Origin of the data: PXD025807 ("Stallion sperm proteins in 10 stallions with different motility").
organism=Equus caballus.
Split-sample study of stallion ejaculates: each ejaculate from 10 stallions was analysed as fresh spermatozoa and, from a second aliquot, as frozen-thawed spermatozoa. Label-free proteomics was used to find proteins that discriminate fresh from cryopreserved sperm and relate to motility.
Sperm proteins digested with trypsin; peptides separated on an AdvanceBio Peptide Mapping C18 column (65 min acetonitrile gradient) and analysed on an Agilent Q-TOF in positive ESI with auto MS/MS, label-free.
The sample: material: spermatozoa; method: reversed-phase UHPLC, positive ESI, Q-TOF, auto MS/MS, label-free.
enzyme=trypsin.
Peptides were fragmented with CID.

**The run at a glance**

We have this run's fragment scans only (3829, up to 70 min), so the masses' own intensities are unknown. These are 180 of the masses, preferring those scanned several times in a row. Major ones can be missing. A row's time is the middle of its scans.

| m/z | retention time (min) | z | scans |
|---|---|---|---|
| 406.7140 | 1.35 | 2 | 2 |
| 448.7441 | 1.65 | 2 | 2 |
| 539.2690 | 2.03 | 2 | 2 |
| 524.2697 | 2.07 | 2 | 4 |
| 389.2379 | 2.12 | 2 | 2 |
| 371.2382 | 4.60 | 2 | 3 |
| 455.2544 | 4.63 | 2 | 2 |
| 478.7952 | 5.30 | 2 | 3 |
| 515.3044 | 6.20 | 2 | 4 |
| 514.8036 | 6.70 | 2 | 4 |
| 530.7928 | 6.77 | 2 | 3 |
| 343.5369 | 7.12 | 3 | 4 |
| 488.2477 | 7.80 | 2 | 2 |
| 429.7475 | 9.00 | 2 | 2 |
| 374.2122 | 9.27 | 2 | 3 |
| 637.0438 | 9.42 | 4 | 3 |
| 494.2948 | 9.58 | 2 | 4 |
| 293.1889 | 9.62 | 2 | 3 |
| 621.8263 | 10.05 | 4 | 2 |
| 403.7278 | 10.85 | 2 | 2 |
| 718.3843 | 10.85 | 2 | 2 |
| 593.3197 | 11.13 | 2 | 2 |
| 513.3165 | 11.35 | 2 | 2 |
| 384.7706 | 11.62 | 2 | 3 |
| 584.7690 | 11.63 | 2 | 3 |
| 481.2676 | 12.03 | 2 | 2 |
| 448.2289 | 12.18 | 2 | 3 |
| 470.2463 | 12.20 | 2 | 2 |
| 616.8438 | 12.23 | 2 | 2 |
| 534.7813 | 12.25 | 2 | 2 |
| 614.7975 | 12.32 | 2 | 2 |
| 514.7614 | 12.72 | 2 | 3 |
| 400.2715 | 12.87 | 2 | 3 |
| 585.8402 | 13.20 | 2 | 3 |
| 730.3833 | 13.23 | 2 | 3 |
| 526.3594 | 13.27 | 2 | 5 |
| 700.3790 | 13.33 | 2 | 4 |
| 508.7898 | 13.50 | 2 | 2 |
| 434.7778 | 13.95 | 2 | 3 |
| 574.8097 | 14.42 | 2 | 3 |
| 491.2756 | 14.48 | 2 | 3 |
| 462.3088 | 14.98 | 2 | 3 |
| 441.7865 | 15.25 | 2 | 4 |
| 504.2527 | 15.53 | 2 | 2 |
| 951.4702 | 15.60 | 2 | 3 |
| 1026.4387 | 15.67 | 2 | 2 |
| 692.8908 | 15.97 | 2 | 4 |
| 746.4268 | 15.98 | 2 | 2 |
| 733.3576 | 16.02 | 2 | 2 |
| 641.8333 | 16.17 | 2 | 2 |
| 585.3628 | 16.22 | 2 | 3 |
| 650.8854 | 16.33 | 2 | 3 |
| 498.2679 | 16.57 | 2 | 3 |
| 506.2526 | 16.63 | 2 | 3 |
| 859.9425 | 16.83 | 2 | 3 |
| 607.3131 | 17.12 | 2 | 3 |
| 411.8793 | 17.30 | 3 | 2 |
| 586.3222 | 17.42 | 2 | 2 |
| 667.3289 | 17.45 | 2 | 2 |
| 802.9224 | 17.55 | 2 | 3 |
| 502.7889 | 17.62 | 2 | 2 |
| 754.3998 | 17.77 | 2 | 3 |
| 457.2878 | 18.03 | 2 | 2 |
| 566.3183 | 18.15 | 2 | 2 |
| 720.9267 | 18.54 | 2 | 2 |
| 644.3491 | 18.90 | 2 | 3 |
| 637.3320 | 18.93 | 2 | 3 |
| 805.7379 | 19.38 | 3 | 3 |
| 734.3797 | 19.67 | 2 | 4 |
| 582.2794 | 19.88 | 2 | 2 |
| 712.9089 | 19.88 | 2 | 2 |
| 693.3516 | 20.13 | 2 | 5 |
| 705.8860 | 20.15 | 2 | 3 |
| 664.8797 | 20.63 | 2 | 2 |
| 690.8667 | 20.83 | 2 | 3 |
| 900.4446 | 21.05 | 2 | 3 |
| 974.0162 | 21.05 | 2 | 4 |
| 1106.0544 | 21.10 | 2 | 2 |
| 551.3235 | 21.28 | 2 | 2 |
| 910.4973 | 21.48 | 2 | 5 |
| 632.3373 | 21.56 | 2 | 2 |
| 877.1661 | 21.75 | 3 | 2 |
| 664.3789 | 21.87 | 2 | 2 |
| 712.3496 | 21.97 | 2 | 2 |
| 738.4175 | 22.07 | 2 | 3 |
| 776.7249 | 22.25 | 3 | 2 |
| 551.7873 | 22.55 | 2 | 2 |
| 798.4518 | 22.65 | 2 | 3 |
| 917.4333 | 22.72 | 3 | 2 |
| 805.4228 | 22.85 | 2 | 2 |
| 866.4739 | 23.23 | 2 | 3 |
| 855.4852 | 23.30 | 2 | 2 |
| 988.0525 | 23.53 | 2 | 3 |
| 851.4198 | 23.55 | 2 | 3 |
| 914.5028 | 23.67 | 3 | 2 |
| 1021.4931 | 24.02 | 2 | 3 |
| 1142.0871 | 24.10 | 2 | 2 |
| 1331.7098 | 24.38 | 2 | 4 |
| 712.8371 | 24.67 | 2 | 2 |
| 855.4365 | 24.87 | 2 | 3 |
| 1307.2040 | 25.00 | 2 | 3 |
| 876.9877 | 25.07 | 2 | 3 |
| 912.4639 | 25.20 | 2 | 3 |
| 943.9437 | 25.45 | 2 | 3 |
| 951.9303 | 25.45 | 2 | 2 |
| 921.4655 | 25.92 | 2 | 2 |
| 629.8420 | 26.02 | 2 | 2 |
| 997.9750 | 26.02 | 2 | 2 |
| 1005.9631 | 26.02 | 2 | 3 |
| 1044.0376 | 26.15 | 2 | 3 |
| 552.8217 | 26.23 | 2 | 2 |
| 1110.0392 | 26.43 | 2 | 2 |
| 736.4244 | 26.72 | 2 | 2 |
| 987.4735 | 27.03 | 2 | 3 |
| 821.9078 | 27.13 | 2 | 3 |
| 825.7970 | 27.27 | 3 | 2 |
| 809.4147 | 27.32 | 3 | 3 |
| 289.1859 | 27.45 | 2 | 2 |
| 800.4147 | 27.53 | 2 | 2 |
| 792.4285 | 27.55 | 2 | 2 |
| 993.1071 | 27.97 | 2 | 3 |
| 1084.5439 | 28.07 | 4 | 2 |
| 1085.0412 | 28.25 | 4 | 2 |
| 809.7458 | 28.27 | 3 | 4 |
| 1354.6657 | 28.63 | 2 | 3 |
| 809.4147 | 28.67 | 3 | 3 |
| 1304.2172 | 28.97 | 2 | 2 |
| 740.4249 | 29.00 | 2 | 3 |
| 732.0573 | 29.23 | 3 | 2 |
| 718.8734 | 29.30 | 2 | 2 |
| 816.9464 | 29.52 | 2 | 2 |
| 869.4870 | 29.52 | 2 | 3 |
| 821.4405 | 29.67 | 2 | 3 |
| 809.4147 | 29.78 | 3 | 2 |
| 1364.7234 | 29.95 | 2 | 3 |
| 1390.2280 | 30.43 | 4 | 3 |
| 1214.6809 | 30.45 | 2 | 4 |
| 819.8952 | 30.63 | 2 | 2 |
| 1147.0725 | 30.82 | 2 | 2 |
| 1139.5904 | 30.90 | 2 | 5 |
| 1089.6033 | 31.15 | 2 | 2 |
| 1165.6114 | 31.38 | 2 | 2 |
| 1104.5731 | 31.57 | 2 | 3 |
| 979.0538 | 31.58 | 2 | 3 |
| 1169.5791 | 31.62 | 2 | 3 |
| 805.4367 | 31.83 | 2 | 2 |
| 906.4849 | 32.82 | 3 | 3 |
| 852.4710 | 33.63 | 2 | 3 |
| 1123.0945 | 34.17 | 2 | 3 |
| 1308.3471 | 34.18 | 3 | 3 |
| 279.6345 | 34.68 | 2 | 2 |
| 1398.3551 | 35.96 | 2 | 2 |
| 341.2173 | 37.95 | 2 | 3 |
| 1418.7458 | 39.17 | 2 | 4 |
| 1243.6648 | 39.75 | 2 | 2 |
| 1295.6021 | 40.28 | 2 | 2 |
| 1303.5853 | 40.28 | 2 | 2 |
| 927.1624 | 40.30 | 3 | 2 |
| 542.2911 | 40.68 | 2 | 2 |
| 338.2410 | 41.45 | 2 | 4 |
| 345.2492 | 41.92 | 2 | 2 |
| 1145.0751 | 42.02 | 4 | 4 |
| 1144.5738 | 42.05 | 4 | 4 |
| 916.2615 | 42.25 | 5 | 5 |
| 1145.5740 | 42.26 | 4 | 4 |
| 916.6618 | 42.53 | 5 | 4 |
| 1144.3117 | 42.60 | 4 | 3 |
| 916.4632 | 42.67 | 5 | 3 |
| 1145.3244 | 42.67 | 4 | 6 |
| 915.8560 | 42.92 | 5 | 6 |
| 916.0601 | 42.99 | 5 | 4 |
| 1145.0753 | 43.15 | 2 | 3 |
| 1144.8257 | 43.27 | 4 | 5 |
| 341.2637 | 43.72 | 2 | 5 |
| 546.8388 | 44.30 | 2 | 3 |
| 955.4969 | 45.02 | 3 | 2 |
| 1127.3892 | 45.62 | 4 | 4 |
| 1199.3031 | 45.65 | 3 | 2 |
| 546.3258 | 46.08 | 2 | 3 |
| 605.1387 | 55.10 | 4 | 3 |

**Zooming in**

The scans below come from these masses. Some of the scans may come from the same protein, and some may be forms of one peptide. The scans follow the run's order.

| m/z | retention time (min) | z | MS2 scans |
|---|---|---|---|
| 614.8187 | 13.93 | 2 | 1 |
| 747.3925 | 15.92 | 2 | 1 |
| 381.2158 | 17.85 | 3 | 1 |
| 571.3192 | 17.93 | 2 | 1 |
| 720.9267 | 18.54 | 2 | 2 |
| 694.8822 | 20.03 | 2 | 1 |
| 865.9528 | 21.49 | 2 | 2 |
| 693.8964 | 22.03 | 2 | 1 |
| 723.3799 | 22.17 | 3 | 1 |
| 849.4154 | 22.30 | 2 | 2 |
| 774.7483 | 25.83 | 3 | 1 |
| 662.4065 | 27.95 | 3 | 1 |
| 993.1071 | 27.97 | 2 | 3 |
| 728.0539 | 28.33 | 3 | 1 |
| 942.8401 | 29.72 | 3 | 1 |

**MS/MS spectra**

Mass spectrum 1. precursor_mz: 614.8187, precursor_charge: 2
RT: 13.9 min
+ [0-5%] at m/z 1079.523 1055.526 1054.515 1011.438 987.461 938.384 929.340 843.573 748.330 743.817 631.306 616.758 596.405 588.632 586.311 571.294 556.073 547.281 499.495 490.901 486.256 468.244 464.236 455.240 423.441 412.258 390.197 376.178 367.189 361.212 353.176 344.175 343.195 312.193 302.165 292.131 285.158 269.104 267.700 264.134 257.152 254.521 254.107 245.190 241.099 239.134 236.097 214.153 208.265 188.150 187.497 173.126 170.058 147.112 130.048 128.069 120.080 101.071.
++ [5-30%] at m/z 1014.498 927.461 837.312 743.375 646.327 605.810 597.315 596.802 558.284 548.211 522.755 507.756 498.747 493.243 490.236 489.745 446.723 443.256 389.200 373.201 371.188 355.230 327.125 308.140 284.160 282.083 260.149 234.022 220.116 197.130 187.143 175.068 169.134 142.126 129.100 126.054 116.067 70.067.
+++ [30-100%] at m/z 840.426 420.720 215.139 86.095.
Annotated peaks: 646.327 -> y5 | 743.375 -> y6 +P | 840.426 -> y7 +P | 420.720 -> y7++ | 927.461 -> y8 +S | 464.236 -> y8++ | 1014.498 -> y9 +S | 507.756 -> y9++ | 558.284 -> y10++ +T | 215.139 -> b2 +LT | 389.200 -> b4 +SS | 486.256 -> b5 +P | 1054.515 -> b10 | 344.175 -> y2-NH3 | 455.240 -> y8-H2O++ | 498.747 -> y9-H2O++ | 197.130 -> b2-H2O | 284.160 -> b3-H2O | 371.188 -> b4-H2O | 468.244 -> b5-H2O | 187.143 -> a2 | 605.810 -> p-H2O++ | 70.067 -> imm P | 86.095 -> imm L/I | 1055.526 -> b10 isotope
Leading candidate: LTSSPPPSTWR, probability 99%

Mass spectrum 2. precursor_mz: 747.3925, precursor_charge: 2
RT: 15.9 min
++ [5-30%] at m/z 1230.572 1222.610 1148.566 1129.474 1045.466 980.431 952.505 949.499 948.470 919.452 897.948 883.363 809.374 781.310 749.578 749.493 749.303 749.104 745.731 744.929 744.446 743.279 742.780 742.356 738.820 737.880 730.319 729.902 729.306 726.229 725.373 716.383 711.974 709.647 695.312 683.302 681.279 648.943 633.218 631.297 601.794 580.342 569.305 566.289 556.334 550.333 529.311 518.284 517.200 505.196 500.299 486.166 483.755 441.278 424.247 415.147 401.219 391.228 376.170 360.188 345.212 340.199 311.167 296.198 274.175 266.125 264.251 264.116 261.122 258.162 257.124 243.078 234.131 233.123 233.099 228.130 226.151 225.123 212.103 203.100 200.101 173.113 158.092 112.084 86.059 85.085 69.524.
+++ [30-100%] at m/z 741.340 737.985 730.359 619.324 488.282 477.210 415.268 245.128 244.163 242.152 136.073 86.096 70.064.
Annotated peaks: 244.163 -> y2 +PK | 345.212 -> y3 +T | 360.188 -> b3 +VYP | 488.282 -> b4 +K | 245.128 -> b2-H2O | 631.297 -> b5-NH3 | 566.289 -> b9-H2O++ | 401.219 -> internal TWL | 70.064 -> imm P | 86.096 -> imm L/I | 136.073 -> imm Y
Leading candidate: VYPKC(+57.02)TWLTTPK, probability 90%

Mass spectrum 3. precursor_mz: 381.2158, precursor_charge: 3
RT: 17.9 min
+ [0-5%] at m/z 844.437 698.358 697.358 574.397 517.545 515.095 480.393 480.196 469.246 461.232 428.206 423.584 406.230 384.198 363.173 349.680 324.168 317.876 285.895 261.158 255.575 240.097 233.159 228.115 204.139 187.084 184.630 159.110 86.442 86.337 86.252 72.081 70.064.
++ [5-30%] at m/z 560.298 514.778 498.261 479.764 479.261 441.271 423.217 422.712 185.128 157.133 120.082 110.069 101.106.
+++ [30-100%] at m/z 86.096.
Annotated peaks: 461.232 -> y4 | 560.298 -> y5 +V | 697.358 -> y6 +H | 844.437 -> y7 +F | 422.712 -> y7++ | 479.261 -> y8++ +L | 514.778 -> y9++ +A | 185.128 -> b2 +LA | 498.261 -> b9++ | 157.133 -> a2 | 261.158 -> internal LF | 384.198 -> internal FHV | 72.081 -> imm V | 86.096 -> imm L/I | 101.106 -> imm K | 110.069 -> imm H | 120.082 -> imm F | 479.764 -> y8++ isotope
Leading candidate: LALFHVEQGK, probability 99%

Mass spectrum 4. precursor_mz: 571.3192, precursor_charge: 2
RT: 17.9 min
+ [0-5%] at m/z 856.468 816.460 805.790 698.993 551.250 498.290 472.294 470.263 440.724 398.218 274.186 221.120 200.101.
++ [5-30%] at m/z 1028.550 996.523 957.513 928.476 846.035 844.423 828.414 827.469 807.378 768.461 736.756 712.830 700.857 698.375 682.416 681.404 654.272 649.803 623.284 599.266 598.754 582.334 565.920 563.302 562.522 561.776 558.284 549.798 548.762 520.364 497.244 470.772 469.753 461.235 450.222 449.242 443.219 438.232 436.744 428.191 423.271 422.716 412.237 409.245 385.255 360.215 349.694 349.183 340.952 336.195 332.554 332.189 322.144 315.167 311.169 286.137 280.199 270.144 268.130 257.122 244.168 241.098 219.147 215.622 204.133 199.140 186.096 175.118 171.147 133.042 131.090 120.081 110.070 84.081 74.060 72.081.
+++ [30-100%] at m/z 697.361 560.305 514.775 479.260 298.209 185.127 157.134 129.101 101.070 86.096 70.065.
The same neutral mass as scan 3, at another charge and at about the same time. Recurring here: that scan's b2, y4, y5, y6, y7, y7++, y8++ and y9++.
Annotated peaks: 204.133 -> y2 +GK | 332.189 -> y3 +Q | 461.235 -> y4 +E | 560.305 -> y5 +V | 697.361 -> y6 +H | 349.183 -> y6++ | 844.423 -> y7 +F | 422.716 -> y7++ | 957.513 -> y8 +L | 479.260 -> y8++ | 1028.550 -> y9 +A | 514.775 -> y9++ | 185.127 -> b2 +LA | 298.209 -> b3 +L | 582.334 -> b5 +FH | 681.404 -> b6 +V | 469.753 -> b8++ +EQ | 129.101 -> y1-H2O | 315.167 -> y3-NH3 | 443.219 -> y4-H2O | 470.263 -> y8-H2O++ | 280.199 -> b3-H2O | 157.134 -> a2 | 398.218 -> internal LFH | 72.081 -> imm V | 84.081 -> imm K-NH3 | 86.096 -> imm L/I | 101.070 -> imm Q | 110.070 -> imm H | 120.081 -> imm F
Leading candidate: LALFHVEQGK, probability 99%

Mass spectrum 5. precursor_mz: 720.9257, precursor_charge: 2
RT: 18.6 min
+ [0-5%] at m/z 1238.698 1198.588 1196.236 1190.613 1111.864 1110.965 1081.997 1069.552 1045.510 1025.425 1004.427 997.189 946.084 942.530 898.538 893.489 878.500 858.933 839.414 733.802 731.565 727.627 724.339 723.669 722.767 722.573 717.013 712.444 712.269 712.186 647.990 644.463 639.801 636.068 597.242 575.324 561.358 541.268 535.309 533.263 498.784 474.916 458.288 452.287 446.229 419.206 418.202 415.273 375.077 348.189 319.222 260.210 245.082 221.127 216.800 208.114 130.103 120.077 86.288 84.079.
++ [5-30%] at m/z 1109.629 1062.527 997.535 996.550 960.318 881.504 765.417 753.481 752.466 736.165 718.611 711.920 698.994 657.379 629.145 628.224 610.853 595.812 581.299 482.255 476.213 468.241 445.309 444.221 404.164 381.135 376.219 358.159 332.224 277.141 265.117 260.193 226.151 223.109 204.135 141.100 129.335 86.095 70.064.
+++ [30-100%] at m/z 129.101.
Annotated peaks: 204.135 -> y2 +GK | 332.224 -> y3 +K | 445.309 -> y4 +L | 458.288 -> y8++ | 752.466 -> b6 | 881.504 -> b7 +E | 996.550 -> b8 +D | 498.784 -> b8++ | 1109.629 -> b9 +L | 129.101 -> y1-H2O | 898.538 -> y8-NH3 | 610.853 -> b10-NH3++ | 711.920 -> p-H2O++ | 84.079 -> imm K-NH3 | 86.095 -> imm L/I | 130.103 -> y1-H2O isotope
Leading candidate: RLQQLIEDLKGK, probability 95%

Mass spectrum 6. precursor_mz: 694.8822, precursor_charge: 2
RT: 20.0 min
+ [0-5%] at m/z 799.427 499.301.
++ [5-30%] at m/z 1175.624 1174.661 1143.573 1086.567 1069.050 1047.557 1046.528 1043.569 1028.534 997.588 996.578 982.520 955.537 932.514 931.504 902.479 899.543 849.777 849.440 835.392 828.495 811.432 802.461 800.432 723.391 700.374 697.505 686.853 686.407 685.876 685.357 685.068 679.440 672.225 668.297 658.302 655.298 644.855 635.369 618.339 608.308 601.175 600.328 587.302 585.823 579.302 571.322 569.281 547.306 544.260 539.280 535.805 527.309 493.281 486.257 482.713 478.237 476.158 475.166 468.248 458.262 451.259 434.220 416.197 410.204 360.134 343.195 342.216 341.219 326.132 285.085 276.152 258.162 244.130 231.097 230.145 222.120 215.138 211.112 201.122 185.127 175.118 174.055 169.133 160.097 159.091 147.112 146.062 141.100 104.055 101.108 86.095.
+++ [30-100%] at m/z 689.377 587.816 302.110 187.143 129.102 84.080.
Annotated peaks: 147.112 -> y1 +K | 276.152 -> y2 +E | 434.220 -> y4 +SA | 547.306 -> y5 +L | 618.339 -> y6 +A | 689.377 -> y7 +A | 802.461 -> y8 +I | 931.504 -> y9 +E | 1046.528 -> y10 +D | 587.816 -> y11++ +K | 215.138 -> b2 +TL | 458.262 -> b4 +KD | 587.302 -> b5 +E | 700.374 -> b6 +I | 955.537 -> b9 +AAL | 129.102 -> y1-H2O | 600.328 -> y6-H2O | 579.302 -> y11-NH3++ | 569.281 -> b5-H2O | 187.143 -> a2 | 685.876 -> p-H2O++ | 343.195 -> internal AALS | 84.080 -> imm K-NH3 | 86.095 -> imm L/I | 101.108 -> imm K
Leading candidate: TLKDEIAALSAEK, probability 99%

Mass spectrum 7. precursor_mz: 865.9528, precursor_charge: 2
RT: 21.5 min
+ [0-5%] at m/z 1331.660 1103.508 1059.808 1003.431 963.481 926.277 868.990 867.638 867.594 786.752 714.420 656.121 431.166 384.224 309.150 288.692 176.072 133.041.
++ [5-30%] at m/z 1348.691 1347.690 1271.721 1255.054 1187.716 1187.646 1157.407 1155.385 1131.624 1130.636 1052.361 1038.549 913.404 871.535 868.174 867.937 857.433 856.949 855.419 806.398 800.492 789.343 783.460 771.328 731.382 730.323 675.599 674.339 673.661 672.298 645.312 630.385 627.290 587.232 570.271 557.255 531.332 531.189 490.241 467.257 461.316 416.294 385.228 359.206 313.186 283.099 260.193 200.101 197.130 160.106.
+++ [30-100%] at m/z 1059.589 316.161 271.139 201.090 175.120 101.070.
Annotated peaks: 175.120 -> y1 +R | 416.294 -> y3 +KI | 531.332 -> y4 +D | 630.385 -> y5 +V | 800.492 -> y7 +AV | 871.535 -> y8 +A | 1059.589 -> y10 +GM | 1130.636 -> y11 +A | 1187.646 -> y12 +G | 1347.690 -> y13 +C(+57.02) | 674.339 -> y13++ | 271.139 -> b3 +AAQ | 384.224 -> b4 +L | 672.298 -> b7 +C(+57.02)GA | 783.460 -> y7-NH3 | 913.404 -> b10-H2O | 856.949 -> p-H2O++ | 857.433 -> p-NH3++ | 313.186 -> internal AQL | 101.070 -> imm Q | 133.041 -> imm C(cam) | 1348.691 -> y13 isotope
Leading candidate: AAQLC(+57.02)GAGMAAVVDKIR, probability 99%

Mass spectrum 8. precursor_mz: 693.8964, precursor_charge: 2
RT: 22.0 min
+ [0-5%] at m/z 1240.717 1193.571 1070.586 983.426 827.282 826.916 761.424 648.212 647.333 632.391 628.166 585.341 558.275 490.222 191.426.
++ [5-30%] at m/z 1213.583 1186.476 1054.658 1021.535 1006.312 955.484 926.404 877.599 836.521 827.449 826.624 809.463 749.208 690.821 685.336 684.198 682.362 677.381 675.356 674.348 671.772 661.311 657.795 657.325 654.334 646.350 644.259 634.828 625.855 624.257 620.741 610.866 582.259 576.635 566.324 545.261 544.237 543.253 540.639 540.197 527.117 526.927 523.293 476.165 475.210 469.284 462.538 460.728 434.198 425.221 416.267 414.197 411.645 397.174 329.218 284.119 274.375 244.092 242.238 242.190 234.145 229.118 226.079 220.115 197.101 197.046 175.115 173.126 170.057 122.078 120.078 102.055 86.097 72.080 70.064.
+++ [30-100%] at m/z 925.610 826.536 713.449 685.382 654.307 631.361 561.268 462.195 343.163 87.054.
Annotated peaks: 713.449 -> y7 | 826.536 -> y8 +I | 925.610 -> y9 +V | 1054.658 -> y10 +E | 462.195 -> b4 | 561.268 -> b5 +V | 674.348 -> b6 +I | 1070.586 -> b10 | 1240.717 -> b12 +AV | 543.253 -> b5-H2O | 544.237 -> b5-NH3 | 657.325 -> b6-NH3 | 685.382 -> p-NH3++ | 343.163 -> internal NEV | 414.197 -> internal ANEV | 70.064 -> imm P | 72.080 -> imm V | 86.097 -> imm L/I | 87.054 -> imm N | 102.055 -> imm E
Leading candidate: FANEVIPVTVAVK, probability 90%

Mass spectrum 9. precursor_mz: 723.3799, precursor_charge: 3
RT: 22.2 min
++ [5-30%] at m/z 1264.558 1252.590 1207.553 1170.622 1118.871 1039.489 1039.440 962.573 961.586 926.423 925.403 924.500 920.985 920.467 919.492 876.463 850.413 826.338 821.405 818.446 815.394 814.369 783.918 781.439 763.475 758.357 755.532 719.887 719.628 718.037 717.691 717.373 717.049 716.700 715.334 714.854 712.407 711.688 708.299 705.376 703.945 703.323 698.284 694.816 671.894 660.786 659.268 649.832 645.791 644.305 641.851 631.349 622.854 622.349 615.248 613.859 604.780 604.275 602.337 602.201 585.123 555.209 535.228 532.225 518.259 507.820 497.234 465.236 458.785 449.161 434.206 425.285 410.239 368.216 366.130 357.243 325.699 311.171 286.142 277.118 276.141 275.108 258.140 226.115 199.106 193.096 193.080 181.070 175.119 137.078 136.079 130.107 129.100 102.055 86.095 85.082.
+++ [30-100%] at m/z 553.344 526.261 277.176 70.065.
Annotated peaks: 175.119 -> y1 +R | 535.228 -> y5 | 698.284 -> y6 +Y | 826.338 -> y7 +Q | 925.403 -> y8 +V | 1039.440 -> y9 +N | 1207.553 -> y11 +PA | 604.275 -> y11++ | 703.323 -> y13++ +PT | 553.344 -> b5 | 277.176 -> b5++ | 325.699 -> b6++ +P | 763.475 -> b7 +L | 961.586 -> b9 +PT | 622.349 -> b12++ +PAN | 671.894 -> b13++ +V | 645.791 -> y12-H2O++ | 694.816 -> y13-NH3++ | 613.859 -> b12-NH3++ | 717.373 -> p-H2O+++ | 717.691 -> p-NH3+++ | 70.065 -> imm P | 86.095 -> imm L/I | 604.780 -> y11++ isotope | 622.854 -> b12++ isotope
Leading candidate: RPSVLPLPTPANVQYDGMGR, probability 90%

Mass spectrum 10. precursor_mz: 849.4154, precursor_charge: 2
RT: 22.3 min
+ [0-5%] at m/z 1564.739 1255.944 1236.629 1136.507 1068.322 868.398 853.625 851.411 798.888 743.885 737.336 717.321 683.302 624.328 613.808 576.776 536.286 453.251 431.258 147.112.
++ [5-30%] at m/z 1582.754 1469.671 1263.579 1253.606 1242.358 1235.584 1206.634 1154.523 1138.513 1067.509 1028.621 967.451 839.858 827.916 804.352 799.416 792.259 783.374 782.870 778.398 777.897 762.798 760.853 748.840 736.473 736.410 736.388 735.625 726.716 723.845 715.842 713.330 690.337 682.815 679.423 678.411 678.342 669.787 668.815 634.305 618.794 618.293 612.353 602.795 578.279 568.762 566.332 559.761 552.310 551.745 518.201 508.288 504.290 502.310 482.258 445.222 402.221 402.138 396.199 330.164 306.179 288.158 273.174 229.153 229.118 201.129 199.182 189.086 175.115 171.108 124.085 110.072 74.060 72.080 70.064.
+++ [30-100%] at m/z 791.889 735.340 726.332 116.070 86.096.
Annotated peaks: 116.070 -> y1 +P | 229.153 -> y2 +L | 445.222 -> y4 +TD | 508.288 -> b5 | 736.388 -> b7 +DL | 851.411 -> b8 +D | 1067.509 -> b10 +DT | 1154.523 -> b11 +S | 1253.606 -> b12 +V | 1469.671 -> b14 +TD | 735.340 -> b14++ | 1582.754 -> b15 +L | 791.889 -> b15++ | 1136.507 -> b11-H2O | 568.762 -> b11-H2O++ | 1235.584 -> b12-H2O | 618.293 -> b12-H2O++ | 668.815 -> b13-H2O++ | 726.332 -> b14-H2O++ | 1564.739 -> b15-H2O | 782.870 -> b15-H2O++ | 189.086 -> internal TS | 229.118 -> internal ID | 330.164 -> internal TDL | 70.064 -> imm P | 72.080 -> imm V | 74.060 -> imm T | 86.096 -> imm L/I | 110.072 -> imm H | 618.794 -> b12-H2O++ isotope
Leading candidate: LHSGIDLDDTSVTDLP, probability 99%

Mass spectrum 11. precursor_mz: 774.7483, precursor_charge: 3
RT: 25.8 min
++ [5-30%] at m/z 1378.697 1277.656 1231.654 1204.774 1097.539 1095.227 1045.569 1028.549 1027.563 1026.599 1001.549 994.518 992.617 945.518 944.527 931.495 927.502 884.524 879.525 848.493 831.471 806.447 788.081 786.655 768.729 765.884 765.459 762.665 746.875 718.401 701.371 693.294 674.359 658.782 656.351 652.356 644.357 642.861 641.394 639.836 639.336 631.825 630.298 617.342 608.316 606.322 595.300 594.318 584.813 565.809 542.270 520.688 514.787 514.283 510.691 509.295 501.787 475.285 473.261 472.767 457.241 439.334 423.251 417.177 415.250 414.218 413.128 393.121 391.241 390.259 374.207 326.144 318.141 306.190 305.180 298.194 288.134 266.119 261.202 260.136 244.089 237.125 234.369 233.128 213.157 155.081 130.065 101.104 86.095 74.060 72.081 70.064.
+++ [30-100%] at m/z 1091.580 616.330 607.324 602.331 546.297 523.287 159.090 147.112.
Annotated peaks: 147.112 -> y1 +K | 74.060 -> y1++ | 305.180 -> y3 +AS | 831.471 -> y7 | 994.518 -> y8 +Y | 1091.580 -> y9 +P | 546.297 -> y9++ | 1277.656 -> y10 +W | 639.336 -> y10++ | 1378.697 -> y11 +T | 944.527 -> b9 | 472.767 -> b9++ | 1045.569 -> b10 +T | 523.287 -> b10++ | 1231.654 -> b11 +W | 616.330 -> b11++ | 701.371 -> y6-NH3 | 927.502 -> b9-NH3 | 1027.563 -> b10-H2O | 1028.549 -> b10-NH3 | 514.283 -> b10-H2O++ | 514.787 -> b10-NH3++ | 607.324 -> b11-H2O++ | 656.351 -> b12-NH3++ | 768.729 -> p-H2O+++ | 155.081 -> internal PG | 260.136 -> internal TW-CO | 288.134 -> internal TW | 374.207 -> internal PYL | 70.064 -> imm P | 72.081 -> imm V | 86.095 -> imm L/I | 159.090 -> imm W | 639.836 -> y10++ isotope
Leading candidate: AKRPGVYTATWPYLNWIASK, probability 90%

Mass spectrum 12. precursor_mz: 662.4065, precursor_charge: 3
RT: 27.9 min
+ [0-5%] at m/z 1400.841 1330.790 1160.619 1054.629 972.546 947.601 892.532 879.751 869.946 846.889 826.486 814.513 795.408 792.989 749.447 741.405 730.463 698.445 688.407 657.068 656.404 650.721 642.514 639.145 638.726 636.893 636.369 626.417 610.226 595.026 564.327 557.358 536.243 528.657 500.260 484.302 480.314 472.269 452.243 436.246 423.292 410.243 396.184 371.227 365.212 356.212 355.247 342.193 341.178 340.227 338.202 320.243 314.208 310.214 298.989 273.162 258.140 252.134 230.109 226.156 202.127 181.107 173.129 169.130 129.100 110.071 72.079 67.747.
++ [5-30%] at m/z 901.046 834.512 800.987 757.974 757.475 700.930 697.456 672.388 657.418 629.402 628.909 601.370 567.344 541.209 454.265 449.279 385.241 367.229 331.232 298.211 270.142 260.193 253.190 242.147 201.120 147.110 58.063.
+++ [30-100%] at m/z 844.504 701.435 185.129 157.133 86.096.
Annotated peaks: 147.110 -> y1 +K | 260.193 -> y2 +L | 331.232 -> y3 +A | 626.417 -> y6 +PVV | 697.456 -> y7 +A | 834.512 -> y8 +H | 947.601 -> y9 +L | 628.909 -> y12++ +PVL | 657.418 -> y13++ +G | 1400.841 -> y14 +S | 700.930 -> y14++ | 757.475 -> y15++ +L | 800.987 -> y16++ +S | 844.504 -> y17++ +S | 901.046 -> y18++ +L | 638.726 -> y19+++ +L | 185.129 -> b2 +AL | 298.211 -> b3 +L | 385.241 -> b4 +S | 472.269 -> b5 +S | 672.388 -> b7 +LS | 314.208 -> y3-NH3 | 892.532 -> y18-NH3++ | 367.229 -> b4-H2O | 454.265 -> b5-H2O | 567.344 -> b6-H2O | 157.133 -> a2 | 656.404 -> p-H2O+++ | 173.129 -> internal LS-CO | 201.120 -> internal LS | 341.178 -> internal SGPV | 423.292 -> internal PVLL | 480.314 -> internal PVVAL | 72.079 -> imm V | 86.096 -> imm L/I | 110.071 -> imm H | 701.435 -> y14++ isotope | 757.974 -> y15++ isotope
Leading candidate: ALLSSLSGPVLLHAPVVALK, probability 99%

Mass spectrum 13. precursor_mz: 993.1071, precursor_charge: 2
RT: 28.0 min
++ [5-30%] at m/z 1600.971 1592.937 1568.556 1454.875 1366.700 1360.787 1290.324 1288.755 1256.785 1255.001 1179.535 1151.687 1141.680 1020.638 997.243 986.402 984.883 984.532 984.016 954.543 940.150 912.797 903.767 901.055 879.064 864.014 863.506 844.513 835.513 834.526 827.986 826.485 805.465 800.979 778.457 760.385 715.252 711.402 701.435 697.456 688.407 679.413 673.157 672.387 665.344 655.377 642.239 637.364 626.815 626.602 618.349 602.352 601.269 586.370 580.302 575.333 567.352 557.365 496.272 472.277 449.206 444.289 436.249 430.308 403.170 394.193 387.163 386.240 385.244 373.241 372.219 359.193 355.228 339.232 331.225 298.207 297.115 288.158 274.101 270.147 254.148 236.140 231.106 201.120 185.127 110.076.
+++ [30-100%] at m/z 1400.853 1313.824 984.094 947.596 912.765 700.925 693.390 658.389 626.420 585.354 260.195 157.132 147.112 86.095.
The same neutral mass as scan 12, in a different charge state and at about the same time. The peaks in common include that scan's y7, y8, y9, y14, y14++, y16++, y17++ and y18++.
Annotated peaks: 147.112 -> y1 +K | 260.195 -> y2 +L | 331.225 -> y3 +A | 430.308 -> y4 +V | 626.420 -> y6 +PV | 697.456 -> y7 +A | 834.526 -> y8 +H | 947.596 -> y9 +L | 1256.785 -> y12 +PVL | 1313.824 -> y13 +G | 1400.853 -> y14 +S | 700.925 -> y14++ | 1600.971 -> y16 +SL | 800.979 -> y16++ | 844.513 -> y17++ +S | 901.055 -> y18++ +L | 185.127 -> b2 +AL | 298.207 -> b3 +L | 385.244 -> b4 +S | 472.277 -> b5 +S | 585.354 -> b6 +L | 672.387 -> b7 +S | 1151.687 -> b12 | 1288.755 -> b13 +H | 778.457 -> b16++ +APV | 827.986 -> b17++ +V | 863.506 -> b18++ +A | 835.513 -> y17-H2O++ | 567.352 -> b6-H2O | 711.402 -> b8-H2O | 157.132 -> a2 | 557.365 -> a6 | 984.094 -> p-H2O++ | 201.120 -> internal LS | 254.148 -> internal GPV | 86.095 -> imm L/I | 864.014 -> b18++ isotope
Leading candidate: ALLSSLSGPVLLHAPVVALK, probability 99%

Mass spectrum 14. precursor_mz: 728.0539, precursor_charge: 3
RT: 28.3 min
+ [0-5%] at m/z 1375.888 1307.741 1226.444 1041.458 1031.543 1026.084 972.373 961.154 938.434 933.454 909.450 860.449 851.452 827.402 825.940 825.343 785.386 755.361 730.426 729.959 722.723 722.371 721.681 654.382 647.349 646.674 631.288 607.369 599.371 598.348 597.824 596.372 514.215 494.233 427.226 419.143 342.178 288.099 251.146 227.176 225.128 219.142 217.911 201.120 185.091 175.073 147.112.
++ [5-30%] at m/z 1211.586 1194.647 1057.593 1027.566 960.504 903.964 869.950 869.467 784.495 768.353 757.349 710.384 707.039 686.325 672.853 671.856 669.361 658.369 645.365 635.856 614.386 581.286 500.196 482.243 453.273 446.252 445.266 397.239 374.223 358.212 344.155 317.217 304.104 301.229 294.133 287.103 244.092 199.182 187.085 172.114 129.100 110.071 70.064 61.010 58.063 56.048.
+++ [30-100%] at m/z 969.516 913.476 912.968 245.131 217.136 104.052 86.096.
Annotated peaks: 147.112 -> y1 +K | 317.217 -> y3 +GL | 614.386 -> y6 +PSL | 784.495 -> y8 +AV | 1057.593 -> y10 +SW | 1194.647 -> y11 +H | 597.824 -> y11++ | 1307.741 -> y12 +L | 654.382 -> y12++ | 825.940 -> y15++ +EDV | 869.467 -> y16++ +S | 912.968 -> y17++ +S | 969.516 -> y18++ +I | 245.131 -> b2 +ML | 358.212 -> b3 +I | 129.100 -> y1-H2O | 596.372 -> y6-H2O | 645.365 -> y12-H2O++ | 860.449 -> y16-H2O++ | 903.964 -> y17-H2O++ | 960.504 -> y18-H2O++ | 217.136 -> a2 | 722.371 -> p-NH3+++ | 185.091 -> internal PS | 227.176 -> internal LI | 397.239 -> internal VPSL | 70.064 -> imm P | 86.096 -> imm L/I | 104.052 -> imm M | 110.071 -> imm H | 913.476 -> y17++ isotope
Leading candidate: MLISSEDVLHSWAVPSLGLK, probability 99%

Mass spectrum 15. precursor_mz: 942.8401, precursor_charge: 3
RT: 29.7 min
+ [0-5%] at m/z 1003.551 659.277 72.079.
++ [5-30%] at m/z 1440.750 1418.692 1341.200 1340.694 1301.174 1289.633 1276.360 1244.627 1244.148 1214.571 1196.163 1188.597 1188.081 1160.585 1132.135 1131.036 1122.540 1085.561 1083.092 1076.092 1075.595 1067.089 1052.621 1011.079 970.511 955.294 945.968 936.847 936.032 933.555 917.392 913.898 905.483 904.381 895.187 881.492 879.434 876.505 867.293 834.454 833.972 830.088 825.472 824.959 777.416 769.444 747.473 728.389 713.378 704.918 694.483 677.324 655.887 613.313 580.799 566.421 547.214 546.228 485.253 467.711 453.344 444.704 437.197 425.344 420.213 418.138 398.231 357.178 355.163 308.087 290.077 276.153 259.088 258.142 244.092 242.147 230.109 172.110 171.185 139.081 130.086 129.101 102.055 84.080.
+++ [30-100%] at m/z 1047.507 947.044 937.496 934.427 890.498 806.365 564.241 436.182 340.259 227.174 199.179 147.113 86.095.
Annotated peaks: 147.113 -> y1 +K | 276.153 -> y2 +E | 436.182 -> y3 +C(+57.02) | 564.241 -> y4 +Q | 677.324 -> y5 +I | 806.365 -> y6 +E | 934.427 -> y7 +Q | 467.711 -> y7++ | 1047.507 -> y8 +L | 1160.585 -> y9 +L | 580.799 -> y9++ | 1289.633 -> y10 +E | 1418.692 -> y11 +E | 1131.036 -> y18++ | 1244.148 -> y20++ +LL | 227.174 -> b2 +LL | 340.259 -> b3 +L | 453.344 -> b4 +L | 566.421 -> b5 +L | 694.483 -> b6 +Q | 1052.621 -> b9 +DKD | 704.918 -> b12++ +KEV | 769.444 -> b13++ +E | 833.972 -> b14++ +E | 890.498 -> b15++ +L | 947.044 -> b16++ +L | 1011.079 -> b17++ +Q | 1075.595 -> b18++ +E | 1132.135 -> b19++ +I | 1196.163 -> b20++ +Q | 1340.694 -> b22++ +C(+57.02)E | 129.101 -> y1-H2O | 130.086 -> y1-NH3 | 258.142 -> y2-H2O | 546.228 -> y4-H2O | 547.214 -> y4-NH3 | 917.392 -> y7-NH3 | 879.434 -> y14-NH3++ | 1122.540 -> y18-NH3++ | 824.959 -> b14-H2O++ | 881.492 -> b15-H2O++ | 1067.089 -> b18-NH3++ | 199.179 -> a2 | 425.344 -> a4 | 936.847 -> p-H2O+++ | 242.147 -> internal LQ | 244.092 -> internal QD | 290.077 -> internal C(+57.02)E | 418.138 -> internal QC(+57.02)E | 72.079 -> imm V | 84.080 -> imm K-NH3 | 86.095 -> imm L/I | 102.055 -> imm E | 1076.092 -> b18++ isotope | 1341.200 -> b22++ isotope
Leading candidate: LLLLLQDKDKEVEELLQEIQC(+57.02)EK, probability 99%

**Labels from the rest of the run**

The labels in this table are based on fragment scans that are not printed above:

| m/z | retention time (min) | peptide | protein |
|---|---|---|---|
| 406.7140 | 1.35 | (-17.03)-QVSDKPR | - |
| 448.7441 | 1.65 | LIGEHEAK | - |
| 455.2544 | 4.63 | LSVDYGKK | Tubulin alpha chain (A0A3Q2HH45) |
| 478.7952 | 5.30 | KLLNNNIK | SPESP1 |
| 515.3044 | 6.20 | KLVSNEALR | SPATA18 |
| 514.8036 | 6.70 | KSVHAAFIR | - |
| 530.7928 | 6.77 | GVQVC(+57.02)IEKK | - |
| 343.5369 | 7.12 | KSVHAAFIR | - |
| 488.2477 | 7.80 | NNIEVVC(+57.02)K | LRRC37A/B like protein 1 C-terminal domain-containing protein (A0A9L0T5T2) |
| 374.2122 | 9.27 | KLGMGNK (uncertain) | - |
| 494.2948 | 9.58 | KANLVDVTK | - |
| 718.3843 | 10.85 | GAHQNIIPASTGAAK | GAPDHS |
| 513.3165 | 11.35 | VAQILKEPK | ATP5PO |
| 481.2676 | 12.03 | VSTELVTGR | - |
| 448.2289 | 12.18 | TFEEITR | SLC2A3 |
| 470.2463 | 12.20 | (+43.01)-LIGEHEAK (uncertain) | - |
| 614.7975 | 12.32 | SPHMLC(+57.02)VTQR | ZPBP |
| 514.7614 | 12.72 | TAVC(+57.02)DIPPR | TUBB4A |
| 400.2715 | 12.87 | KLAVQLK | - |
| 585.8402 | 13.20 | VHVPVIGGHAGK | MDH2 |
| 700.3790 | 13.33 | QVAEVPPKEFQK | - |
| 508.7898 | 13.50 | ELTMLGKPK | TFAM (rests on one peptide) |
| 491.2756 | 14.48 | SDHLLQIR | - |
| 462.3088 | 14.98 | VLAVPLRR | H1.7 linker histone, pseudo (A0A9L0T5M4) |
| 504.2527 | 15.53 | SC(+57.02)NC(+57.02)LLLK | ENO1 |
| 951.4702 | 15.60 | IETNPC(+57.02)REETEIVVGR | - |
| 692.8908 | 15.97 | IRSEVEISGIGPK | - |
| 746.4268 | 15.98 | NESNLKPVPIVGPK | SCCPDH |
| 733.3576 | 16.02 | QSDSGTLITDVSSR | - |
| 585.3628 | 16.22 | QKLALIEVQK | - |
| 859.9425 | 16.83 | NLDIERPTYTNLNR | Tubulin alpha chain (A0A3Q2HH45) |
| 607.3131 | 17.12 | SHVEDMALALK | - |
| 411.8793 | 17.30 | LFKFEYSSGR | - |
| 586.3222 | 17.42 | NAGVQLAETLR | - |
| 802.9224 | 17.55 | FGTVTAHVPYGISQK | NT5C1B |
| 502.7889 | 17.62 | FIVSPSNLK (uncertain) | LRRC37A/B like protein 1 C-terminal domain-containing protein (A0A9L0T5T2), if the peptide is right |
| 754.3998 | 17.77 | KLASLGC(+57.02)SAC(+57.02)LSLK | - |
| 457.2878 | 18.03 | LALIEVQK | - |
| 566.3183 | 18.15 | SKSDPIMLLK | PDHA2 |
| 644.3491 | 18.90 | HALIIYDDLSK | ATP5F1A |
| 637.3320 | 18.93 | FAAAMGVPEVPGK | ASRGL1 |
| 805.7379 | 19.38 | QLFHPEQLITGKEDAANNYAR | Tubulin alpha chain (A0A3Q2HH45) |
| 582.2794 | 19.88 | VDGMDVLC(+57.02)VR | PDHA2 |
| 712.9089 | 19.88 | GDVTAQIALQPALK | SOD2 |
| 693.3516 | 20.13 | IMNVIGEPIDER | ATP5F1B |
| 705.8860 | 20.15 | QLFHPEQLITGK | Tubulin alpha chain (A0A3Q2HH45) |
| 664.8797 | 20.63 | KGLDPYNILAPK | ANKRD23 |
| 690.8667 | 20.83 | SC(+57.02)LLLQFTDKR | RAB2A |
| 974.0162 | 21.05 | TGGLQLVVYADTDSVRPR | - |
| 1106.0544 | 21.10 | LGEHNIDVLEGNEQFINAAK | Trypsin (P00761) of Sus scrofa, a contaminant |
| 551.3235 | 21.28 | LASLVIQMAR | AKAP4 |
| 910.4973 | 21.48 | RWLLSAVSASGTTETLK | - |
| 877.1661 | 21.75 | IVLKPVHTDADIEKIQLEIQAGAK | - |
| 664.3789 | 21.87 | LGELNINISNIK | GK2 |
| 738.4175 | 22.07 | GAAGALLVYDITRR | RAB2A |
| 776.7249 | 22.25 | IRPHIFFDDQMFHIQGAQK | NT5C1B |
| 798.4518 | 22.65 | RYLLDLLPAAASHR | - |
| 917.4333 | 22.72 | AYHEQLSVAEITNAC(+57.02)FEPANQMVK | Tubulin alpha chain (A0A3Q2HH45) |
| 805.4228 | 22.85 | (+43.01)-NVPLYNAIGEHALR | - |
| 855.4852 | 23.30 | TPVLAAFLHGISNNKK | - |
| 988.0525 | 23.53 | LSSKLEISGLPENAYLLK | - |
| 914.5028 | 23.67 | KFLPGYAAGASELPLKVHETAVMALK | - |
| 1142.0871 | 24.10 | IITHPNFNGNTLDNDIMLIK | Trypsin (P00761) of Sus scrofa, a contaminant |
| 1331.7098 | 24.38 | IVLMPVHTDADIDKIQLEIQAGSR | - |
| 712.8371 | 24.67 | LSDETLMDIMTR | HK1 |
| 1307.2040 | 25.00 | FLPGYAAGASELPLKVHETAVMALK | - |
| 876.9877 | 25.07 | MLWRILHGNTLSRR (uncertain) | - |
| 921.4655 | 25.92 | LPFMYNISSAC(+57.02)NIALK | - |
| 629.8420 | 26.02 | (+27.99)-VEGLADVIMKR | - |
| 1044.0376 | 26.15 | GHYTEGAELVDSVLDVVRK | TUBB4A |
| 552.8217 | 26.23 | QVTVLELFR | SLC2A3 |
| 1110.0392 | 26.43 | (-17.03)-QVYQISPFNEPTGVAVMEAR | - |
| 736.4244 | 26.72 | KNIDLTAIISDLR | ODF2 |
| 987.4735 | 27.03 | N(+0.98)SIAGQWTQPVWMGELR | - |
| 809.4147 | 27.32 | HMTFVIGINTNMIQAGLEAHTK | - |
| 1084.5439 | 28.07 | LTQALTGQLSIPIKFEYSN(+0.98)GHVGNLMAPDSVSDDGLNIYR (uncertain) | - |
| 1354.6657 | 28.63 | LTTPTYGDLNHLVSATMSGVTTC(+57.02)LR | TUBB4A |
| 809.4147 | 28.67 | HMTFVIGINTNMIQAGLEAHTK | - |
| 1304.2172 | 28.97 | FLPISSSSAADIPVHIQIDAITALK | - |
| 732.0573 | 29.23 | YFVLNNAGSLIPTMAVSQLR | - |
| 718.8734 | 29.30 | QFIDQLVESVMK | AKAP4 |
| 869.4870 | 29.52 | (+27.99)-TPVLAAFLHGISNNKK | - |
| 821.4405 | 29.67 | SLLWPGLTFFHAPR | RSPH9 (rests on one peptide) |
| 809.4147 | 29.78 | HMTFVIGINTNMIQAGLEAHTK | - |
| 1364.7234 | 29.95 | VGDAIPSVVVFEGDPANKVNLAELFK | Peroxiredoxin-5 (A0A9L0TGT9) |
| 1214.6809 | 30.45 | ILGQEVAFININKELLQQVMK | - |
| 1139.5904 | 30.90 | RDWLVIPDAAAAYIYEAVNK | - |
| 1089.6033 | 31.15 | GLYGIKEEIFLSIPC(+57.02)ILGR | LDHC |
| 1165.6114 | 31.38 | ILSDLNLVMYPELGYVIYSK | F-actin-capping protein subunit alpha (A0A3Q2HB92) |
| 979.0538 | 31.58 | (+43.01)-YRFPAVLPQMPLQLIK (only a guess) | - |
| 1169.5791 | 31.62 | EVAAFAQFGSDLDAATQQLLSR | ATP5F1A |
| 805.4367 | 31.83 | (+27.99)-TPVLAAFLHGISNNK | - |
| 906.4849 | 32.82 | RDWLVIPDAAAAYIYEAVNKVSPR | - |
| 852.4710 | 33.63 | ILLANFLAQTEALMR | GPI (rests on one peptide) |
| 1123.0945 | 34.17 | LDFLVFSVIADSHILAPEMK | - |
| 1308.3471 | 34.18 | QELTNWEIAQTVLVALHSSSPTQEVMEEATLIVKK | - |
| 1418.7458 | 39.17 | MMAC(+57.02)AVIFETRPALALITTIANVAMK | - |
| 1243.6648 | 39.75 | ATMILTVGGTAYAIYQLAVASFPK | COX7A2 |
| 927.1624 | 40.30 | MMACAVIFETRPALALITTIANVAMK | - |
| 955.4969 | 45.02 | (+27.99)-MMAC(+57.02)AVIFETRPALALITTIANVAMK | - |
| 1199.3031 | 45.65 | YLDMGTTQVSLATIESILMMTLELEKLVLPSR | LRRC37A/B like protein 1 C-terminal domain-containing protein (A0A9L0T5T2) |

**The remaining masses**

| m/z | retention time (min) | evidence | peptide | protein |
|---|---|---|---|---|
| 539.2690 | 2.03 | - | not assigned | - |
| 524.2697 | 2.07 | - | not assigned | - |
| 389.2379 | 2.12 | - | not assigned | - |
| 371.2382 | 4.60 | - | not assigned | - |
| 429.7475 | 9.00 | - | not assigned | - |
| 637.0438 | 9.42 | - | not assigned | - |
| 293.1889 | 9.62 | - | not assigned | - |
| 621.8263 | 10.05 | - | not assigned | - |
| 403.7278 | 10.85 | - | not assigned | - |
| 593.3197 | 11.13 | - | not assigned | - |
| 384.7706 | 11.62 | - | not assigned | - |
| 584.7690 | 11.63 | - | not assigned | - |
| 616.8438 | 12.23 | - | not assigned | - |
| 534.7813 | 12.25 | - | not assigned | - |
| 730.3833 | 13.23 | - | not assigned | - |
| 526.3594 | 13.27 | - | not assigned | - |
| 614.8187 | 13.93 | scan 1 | LTSSPPPSTWR | Chromosome 5 C1orf56 homolog (A0A9L0SLJ4) |
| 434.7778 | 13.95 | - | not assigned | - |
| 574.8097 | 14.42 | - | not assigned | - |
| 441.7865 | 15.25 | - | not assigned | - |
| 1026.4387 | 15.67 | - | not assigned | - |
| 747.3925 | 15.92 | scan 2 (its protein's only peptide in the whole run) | VYPKC(+57.02)TWLTTPK | TCF25 (rests on one peptide) |
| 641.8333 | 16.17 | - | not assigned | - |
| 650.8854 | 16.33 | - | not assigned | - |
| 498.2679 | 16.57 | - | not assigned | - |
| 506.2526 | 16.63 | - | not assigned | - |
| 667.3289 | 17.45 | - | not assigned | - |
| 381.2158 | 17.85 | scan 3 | LALFHVEQGK | ASRGL1 |
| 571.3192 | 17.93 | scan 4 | LALFHVEQGK | ASRGL1 |
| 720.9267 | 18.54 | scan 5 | RLQQLIEDLKGK | ACR |
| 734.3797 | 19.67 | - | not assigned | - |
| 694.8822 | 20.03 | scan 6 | TLKDEIAALSAEK | SPATA18 |
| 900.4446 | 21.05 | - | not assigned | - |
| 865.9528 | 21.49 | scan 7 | AAQLC(+57.02)GAGMAAVVDKIR | HK1 |
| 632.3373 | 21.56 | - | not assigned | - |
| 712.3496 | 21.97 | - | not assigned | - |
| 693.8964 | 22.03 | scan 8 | FANEVIPVTVAVK | ACAT1 |
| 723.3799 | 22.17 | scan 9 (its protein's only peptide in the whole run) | RPSVLPLPTPANVQYDGMGR | Uncharacterized protein (A0A9L0RLM6) (rests on one peptide) |
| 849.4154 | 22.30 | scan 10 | LHSGIDLDDTSVTDLP | ASRGL1 |
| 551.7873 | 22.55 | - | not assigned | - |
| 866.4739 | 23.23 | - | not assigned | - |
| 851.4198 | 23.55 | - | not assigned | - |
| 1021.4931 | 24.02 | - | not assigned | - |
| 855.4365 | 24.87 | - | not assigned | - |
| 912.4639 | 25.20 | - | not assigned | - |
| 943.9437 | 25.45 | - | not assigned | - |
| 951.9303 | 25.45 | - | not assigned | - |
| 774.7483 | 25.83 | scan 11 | AKRPGVYTATWPYLNWIASK | ACR |
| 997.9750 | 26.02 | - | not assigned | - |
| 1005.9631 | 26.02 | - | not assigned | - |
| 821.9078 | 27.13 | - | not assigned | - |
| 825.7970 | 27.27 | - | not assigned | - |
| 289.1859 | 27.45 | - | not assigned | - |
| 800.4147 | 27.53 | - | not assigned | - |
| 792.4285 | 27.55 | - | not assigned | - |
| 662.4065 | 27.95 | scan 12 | ALLSSLSGPVLLHAPVVALK | IL4I1 |
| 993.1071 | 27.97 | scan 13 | ALLSSLSGPVLLHAPVVALK | IL4I1 |
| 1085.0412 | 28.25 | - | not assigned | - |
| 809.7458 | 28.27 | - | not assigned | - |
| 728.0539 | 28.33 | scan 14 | MLISSEDVLHSWAVPSLGLK | MT-CO2 |
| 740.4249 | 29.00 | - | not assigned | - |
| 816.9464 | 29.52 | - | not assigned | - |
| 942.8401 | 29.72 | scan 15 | LLLLLQDKDKEVEELLQEIQC(+57.02)EK | ODF2 |
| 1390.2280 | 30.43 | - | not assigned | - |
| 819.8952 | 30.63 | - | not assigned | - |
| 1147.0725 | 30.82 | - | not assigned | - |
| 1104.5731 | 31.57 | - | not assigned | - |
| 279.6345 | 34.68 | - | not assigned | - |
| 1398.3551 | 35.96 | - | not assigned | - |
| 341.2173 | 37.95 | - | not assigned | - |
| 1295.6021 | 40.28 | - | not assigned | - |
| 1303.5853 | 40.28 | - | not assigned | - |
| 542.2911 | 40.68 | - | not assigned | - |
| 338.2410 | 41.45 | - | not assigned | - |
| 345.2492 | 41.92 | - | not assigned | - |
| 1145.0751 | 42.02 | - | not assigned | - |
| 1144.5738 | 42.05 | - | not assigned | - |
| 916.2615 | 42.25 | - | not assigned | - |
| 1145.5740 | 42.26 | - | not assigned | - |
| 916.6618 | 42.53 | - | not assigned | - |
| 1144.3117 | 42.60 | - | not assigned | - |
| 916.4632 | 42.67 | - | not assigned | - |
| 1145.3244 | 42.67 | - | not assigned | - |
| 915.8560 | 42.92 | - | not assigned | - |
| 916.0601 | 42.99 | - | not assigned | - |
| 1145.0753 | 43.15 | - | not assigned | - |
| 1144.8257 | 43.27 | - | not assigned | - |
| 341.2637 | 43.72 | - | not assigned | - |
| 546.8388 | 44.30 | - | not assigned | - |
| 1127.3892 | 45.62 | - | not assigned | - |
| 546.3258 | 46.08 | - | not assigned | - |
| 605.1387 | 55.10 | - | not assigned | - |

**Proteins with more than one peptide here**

- Scans 3, 4 and 10: 2 peptides of Isoaspartyl peptidase/L-asparaginase (ASRGL1, F6R089). These scans cover residues 233-242 and 293-308 of its 308 residues.
- Scans 5 and 11: 2 peptides of Acrosin (ACR, F6ZRT9). These scans cover residues 270-289 and 368-379 of its 402 residues.